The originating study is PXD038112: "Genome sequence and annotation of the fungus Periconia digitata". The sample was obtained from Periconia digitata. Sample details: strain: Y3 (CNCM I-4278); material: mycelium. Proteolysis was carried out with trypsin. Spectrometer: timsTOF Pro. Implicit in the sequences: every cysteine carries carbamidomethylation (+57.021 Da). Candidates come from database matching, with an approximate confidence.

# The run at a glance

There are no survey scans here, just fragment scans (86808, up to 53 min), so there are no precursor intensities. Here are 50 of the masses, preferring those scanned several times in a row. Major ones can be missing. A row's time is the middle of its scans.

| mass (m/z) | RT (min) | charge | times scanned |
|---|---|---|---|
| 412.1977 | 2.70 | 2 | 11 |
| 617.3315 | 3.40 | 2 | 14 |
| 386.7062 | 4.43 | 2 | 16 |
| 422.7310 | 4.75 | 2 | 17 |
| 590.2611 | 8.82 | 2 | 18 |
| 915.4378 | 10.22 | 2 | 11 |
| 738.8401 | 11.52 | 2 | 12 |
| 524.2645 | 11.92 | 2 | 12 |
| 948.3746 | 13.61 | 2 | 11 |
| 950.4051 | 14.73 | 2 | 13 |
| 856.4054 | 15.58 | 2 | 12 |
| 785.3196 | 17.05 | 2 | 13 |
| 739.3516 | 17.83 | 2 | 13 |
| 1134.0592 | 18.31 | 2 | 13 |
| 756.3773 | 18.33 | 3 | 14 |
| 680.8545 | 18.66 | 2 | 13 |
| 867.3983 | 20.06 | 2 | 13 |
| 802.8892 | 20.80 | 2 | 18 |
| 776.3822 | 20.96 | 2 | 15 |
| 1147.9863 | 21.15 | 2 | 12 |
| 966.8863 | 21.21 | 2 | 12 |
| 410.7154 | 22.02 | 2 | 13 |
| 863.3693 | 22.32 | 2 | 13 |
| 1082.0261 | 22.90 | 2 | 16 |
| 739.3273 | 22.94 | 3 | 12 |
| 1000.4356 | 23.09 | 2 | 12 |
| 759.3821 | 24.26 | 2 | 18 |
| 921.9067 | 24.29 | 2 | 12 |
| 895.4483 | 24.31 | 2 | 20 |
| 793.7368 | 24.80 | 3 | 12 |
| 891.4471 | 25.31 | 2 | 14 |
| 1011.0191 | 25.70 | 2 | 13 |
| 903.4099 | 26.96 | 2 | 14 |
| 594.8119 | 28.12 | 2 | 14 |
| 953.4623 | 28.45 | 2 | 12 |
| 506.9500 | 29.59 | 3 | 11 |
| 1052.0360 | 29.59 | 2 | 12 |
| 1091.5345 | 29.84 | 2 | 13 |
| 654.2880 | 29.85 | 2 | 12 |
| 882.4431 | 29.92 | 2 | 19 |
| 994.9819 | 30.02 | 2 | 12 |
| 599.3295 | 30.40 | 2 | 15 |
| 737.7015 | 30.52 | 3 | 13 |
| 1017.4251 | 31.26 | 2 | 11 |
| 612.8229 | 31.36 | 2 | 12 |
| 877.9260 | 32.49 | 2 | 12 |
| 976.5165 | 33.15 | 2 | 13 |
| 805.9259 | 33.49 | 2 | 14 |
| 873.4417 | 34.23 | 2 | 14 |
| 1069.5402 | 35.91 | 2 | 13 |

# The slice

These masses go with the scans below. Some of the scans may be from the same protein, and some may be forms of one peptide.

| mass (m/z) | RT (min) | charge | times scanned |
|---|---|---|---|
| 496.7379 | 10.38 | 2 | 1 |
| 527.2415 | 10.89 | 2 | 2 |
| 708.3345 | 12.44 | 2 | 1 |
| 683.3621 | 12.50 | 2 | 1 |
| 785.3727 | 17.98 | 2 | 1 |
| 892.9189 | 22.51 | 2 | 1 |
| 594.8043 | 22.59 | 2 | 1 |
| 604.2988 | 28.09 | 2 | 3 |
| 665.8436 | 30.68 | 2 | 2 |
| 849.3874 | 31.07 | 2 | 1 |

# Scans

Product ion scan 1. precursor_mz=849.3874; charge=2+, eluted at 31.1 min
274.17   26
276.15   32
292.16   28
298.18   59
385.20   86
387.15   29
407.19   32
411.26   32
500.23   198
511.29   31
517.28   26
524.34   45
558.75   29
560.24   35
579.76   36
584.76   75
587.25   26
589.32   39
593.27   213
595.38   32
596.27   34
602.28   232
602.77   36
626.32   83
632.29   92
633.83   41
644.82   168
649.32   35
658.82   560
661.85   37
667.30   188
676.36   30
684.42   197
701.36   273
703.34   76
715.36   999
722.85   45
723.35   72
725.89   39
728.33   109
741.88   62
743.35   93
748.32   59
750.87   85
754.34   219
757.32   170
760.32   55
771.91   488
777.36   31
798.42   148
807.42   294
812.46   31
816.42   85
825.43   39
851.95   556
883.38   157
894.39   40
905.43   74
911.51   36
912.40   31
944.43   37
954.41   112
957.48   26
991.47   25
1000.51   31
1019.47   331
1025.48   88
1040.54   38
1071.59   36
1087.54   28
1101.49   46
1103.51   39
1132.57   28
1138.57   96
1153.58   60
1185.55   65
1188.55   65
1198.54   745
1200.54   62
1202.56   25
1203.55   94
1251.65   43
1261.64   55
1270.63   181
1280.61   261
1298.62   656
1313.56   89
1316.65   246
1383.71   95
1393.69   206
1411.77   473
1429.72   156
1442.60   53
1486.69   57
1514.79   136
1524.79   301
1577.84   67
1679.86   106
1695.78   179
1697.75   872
Top hit: AIAEDPFAESPYMEK
Confidence in the match: 99%
Source protein: Protein phosphatase (PDIGIT_LOCUS2094, A0A9W4U645)
Fragment assignments:
ion	m/z
precursor	1697.75
y10	1198.54
y6	754.34
b5	500.23
y5	667.30
y13++	757.32
y7	883.38
y8	954.41
y11	1313.56
b4	385.20
y13-H2O++	748.32
y12	1442.60
y9	1101.49
b9	944.43
y2	276.15
y3	407.19

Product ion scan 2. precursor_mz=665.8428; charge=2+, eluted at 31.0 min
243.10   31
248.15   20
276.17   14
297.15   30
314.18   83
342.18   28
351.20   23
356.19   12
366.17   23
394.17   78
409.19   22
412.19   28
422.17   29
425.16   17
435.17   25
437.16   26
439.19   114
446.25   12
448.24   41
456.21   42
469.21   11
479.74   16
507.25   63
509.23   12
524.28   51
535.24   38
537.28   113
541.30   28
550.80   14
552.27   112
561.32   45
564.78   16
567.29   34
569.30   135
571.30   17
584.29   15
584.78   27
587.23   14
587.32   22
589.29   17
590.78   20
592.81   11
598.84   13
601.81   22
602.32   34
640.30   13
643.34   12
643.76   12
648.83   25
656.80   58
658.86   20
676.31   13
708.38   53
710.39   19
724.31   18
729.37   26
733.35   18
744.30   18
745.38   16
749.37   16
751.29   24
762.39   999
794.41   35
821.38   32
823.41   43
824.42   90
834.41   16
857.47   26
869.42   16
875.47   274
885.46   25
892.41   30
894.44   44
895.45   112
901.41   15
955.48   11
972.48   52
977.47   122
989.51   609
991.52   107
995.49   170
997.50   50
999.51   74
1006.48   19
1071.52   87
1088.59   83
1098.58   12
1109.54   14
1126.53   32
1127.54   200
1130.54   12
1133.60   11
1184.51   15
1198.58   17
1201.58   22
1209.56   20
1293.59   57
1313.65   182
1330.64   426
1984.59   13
Top hit: AGNVNLPQWGFK
Confidence in the match: 99%
Source protein: Dolichyl-phosphate-mannose--protein mannosyltransferase (PDIGIT_LOCUS6958, A0A9W4XQM6)
Fragment assignments:
ion	m/z
y6	762.39
y8	989.51
y7	875.47
b6	569.30
b5-NH3	439.19
y4	537.28
b6-NH3	552.27
y9	1088.59
a4	314.18
y8-NH3	972.48
b5	456.21
b8	794.41
a6	541.30
int(PQW)	412.19
b4	342.18
y3	351.20
y10++	601.81
y6-NH3	745.38
y2-H2O	276.17
Likely co-fragmented peptide: MAMTADFLAETK, charge 2, m/z 664.81; its peaks: b4 435.17, y4 448.24, y5 561.32, y7 823.41, y9 995.49

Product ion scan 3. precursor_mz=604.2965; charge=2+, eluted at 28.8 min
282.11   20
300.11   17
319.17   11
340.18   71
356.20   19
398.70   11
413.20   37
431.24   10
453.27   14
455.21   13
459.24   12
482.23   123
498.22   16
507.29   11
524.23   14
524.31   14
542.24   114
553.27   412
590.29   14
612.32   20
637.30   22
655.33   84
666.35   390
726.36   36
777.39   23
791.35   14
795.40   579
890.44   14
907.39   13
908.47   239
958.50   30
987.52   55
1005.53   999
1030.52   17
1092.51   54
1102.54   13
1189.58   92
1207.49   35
Top hit: DSPLEIAYGSR
Confidence in the match: 99%
Source protein: Dolichyl-phosphate-mannose--protein mannosyltransferase (PDIGIT_LOCUS6958, A0A9W4XQM6)
Fragment assignments:
ion	m/z
y9	1005.53
y7	795.40
y5	553.27
y6	666.35
y8	908.47
y4	482.23
b5	542.24
b6	655.33
int(PLE)	340.18
y9-H2O	987.52
b4	413.20
b7	726.36
y7-H2O	777.39
b6-H2O	637.30
b3-H2O	282.11
b3	300.11
b5-H2O	524.23
int(PLEI)	453.27
y3	319.17

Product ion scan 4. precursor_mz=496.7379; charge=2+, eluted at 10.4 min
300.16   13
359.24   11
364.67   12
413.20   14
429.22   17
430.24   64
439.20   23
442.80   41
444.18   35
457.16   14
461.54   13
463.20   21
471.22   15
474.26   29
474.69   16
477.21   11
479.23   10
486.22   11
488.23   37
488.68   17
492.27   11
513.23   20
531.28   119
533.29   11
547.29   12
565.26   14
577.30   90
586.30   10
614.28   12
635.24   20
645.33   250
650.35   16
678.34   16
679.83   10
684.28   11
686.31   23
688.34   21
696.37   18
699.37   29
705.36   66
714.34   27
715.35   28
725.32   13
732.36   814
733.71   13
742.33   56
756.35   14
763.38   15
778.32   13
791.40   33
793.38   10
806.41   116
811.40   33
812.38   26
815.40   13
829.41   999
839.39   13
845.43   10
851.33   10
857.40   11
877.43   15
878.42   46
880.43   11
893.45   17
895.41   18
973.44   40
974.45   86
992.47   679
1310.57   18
Top hit: YPSNGDAIR
Confidence in the match: 99%
Source protein: Dolichyl-phosphate-mannose--protein mannosyltransferase (PDIGIT_LOCUS6958, A0A9W4XQM6)
Fragment assignments:
ion	m/z
y8	829.41
y7	732.36
precursor	992.47
y6	645.33
y5	531.28
precursor-NH3++	488.23
b4-H2O	444.18
y8-H2O	811.40
y4	474.26
y7-NH3	715.35
y7-H2O	714.34
y8-NH3	812.38
y3	359.24

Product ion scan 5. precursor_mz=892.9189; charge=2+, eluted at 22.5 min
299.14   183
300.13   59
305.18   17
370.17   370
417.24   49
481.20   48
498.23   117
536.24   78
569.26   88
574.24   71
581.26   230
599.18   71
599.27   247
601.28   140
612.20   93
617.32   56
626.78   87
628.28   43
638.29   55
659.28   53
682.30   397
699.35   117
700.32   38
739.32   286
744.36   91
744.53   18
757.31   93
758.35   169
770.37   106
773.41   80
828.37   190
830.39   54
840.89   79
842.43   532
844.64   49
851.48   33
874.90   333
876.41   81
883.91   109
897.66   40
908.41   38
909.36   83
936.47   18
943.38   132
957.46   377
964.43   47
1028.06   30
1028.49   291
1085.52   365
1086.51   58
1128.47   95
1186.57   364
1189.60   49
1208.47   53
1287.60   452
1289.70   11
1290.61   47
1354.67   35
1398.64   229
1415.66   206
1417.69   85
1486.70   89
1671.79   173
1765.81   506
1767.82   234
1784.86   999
Top hit: [Acetyl]-ANAAQTTGADPQAEELR
Confidence in the match: 99%
Source protein: Dolichyl-phosphate-mannose--protein mannosyltransferase (PDIGIT_LOCUS6958, A0A9W4XQM6)
Fragment assignments:
ion	m/z
y7	842.43
y12	1287.60
b7-H2O	682.30
y8	957.46
b4	370.17
y10	1085.52
y11	1186.57
y9	1028.49
b8-H2O	739.32
b6	599.27
b6-H2O	581.26
y13-NH3	1398.64
y13	1415.66
b9	828.37
b3	299.14
y16	1671.79
y13-H2O++	699.35
b5	498.23
precursor-H2O++	883.91
y15-H2O++	770.37
y14	1486.70
y5	617.32
y3	417.24
b5-NH3	481.20
b7	700.32

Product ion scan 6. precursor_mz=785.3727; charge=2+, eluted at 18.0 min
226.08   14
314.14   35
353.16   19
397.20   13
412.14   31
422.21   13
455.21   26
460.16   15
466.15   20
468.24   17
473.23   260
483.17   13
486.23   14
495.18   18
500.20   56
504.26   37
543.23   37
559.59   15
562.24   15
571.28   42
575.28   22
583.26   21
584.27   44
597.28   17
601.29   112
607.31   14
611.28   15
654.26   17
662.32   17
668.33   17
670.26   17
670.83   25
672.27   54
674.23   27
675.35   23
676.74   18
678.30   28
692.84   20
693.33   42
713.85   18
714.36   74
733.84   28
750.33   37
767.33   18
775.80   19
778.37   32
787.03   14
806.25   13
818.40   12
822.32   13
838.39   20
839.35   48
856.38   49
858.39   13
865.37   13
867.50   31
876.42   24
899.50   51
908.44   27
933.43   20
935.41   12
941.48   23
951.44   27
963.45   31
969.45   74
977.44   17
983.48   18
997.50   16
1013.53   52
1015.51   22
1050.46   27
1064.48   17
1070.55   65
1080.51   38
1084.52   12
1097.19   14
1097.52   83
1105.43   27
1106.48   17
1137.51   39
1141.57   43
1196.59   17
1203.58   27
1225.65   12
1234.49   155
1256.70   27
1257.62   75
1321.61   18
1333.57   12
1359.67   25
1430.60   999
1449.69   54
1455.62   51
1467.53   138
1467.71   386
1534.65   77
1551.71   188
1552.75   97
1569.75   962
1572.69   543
Top hit: AFLTSSSDVSASQNR
Confidence in the match: 90%
Source protein: Thioredoxin domain-containing protein (PDIGIT_LOCUS15316, A0A9W4US92)
Fragment assignments:
ion	m/z
precursor	1569.75
y9-H2O++	473.23
y11	1137.51
y9	963.45
b9	908.44
y8	876.42
y5	575.28
y6	662.32
y12-NH3++	611.28
b6	607.31
y8-H2O	858.39

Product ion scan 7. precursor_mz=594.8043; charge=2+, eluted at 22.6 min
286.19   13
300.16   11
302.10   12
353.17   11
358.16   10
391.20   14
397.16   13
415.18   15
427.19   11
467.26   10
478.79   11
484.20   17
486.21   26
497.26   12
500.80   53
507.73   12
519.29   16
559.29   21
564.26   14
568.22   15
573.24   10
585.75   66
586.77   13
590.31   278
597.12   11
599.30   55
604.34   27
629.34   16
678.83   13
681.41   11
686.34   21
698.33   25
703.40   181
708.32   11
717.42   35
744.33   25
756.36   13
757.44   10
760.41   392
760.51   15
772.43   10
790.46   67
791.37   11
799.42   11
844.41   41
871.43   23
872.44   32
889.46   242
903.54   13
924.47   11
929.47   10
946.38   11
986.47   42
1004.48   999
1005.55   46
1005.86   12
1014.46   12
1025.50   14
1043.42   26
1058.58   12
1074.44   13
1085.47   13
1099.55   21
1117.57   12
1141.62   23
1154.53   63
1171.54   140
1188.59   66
Top hit: AIDEGLSLEGGK
Confidence in the match: 99%
Source protein: Protein phosphatase (PDIGIT_LOCUS2094, A0A9W4U645)
Fragment assignments:
ion	m/z
y10	1004.48
y8	760.41
y6	590.31
y9	889.46
y7	703.40
b6	599.30
y10-H2O	986.47
y9-NH3	872.44
b5	486.21
y11-H2O	1099.55
b7	686.34
y11++	559.29
int(IDEG)	415.18
y11	1117.57
int(DEG)	302.10
b3	300.16
b8	799.42
int(IDE)	358.16

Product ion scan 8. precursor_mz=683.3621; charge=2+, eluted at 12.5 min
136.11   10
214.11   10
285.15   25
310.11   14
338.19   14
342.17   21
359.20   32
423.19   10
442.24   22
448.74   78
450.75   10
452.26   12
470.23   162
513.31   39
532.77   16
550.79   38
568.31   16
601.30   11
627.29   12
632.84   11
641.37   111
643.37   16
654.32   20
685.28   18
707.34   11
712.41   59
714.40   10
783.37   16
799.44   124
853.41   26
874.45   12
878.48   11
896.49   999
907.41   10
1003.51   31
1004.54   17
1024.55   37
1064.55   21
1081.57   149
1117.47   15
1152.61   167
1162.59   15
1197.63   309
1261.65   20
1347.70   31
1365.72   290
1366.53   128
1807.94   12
Top hit: NVAGQPSAGAPAVAR
Confidence in the match: 99%
Source protein: Dolichyl-phosphate-mannose--protein mannosyltransferase (PDIGIT_LOCUS6958, A0A9W4XQM6)
Fragment assignments:
ion	m/z
y10	896.49
precursor	1365.72
y13	1152.61
b5	470.23
y12	1081.57
y9	799.44
y7	641.37
y10++	448.74
y8	712.41
y5	513.31
y11	1024.55
b10	853.41
b3	285.15
a5	442.24
b4	342.17
y12-NH3	1064.55
b7	654.32
y12-NH3++	532.77
b8-H2O	707.34
y10-H2O	878.48
b2	214.11

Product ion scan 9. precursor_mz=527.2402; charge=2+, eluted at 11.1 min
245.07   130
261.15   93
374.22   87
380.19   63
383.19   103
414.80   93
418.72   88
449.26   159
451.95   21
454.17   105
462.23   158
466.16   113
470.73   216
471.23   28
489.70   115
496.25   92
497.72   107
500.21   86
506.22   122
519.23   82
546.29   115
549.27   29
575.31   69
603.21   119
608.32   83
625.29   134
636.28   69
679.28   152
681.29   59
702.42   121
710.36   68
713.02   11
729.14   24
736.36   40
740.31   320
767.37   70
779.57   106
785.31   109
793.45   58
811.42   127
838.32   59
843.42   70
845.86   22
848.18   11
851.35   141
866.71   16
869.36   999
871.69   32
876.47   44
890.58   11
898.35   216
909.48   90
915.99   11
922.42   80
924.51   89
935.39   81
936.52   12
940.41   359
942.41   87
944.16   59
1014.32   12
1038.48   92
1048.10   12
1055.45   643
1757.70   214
Top hit: LAEDEASYR
Confidence in the match: 99%
Source protein: dihydropyrimidinase (PDIGIT_LOCUS1697, A0A9W4U5C9)
Fragment assignments:
ion	m/z
y7	869.36
y7-H2O	851.35
y5	625.29
y4	496.25

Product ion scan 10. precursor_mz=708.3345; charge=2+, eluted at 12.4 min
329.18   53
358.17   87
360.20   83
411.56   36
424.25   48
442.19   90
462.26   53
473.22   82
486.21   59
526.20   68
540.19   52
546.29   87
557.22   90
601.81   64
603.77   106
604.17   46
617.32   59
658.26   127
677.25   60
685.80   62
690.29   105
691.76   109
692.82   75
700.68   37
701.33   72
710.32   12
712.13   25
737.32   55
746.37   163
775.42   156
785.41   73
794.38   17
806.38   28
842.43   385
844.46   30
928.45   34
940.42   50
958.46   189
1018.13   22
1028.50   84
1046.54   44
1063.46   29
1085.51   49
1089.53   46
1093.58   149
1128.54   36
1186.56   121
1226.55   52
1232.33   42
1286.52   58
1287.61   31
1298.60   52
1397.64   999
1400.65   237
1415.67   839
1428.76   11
Relative to scan 5, the neutral mass is about 369.17 Da lighter. Recurring here: scan 5's y5, y7, y9, y10, y11 and y12.
Top hit: QTTGADPQAEELR
Confidence in the match: 99%
Source protein: Dolichyl-phosphate-mannose--protein mannosyltransferase (PDIGIT_LOCUS6958, A0A9W4XQM6)
Fragment assignments:
ion	m/z
precursor	1415.67
y7	842.43
y11	1186.56
b6-NH3	557.22
b5-NH3	442.19
y4	546.29
y9	1028.50
y5	617.32
y8-NH3	940.42
y10	1085.51
y12	1287.61

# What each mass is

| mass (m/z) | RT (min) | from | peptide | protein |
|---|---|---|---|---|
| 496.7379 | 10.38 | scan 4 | YPSNGDAIR | Dolichyl-phosphate-mannose--protein mannosyltransferase (A0A9W4XQM6) |
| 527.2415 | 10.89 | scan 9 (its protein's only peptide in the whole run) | LAEDEASYR | dihydropyrimidinase (A0A9W4U5C9) (rests on one peptide) |
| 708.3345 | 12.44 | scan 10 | QTTGADPQAEELR | Dolichyl-phosphate-mannose--protein mannosyltransferase (A0A9W4XQM6) |
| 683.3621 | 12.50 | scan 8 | NVAGQPSAGAPAVAR | Dolichyl-phosphate-mannose--protein mannosyltransferase (A0A9W4XQM6) |
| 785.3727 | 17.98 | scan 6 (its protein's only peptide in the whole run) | AFLTSSSDVSASQNR | Thioredoxin domain-containing protein (A0A9W4US92) (rests on one peptide) |
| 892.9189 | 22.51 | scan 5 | [Acetyl]-ANAAQTTGADPQAEELR | Dolichyl-phosphate-mannose--protein mannosyltransferase (A0A9W4XQM6) |
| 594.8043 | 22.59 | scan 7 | AIDEGLSLEGGK | Protein phosphatase (A0A9W4U645) |
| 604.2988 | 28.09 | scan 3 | DSPLEIAYGSR | Dolichyl-phosphate-mannose--protein mannosyltransferase (A0A9W4XQM6) |
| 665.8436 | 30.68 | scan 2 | AGNVNLPQWGFK | Dolichyl-phosphate-mannose--protein mannosyltransferase (A0A9W4XQM6) |
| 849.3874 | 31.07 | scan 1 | AIAEDPFAESPYMEK | Protein phosphatase (A0A9W4U645) |

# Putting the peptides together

- Scans 1 and 7: 2 peptides of Protein phosphatase (PDIGIT_LOCUS2094, A0A9W4U645). These scans cover residues 360-386 of its 404 residues.
- Scans 2, 3, 4, 5, 8 and 10: 6 peptides of Dolichyl-phosphate-mannose--protein mannosyltransferase (PDIGIT_LOCUS6958, A0A9W4XQM6). These scans cover residues 2-18, 21-35, 332-342, 402-410 and 487-498 of its 740 residues.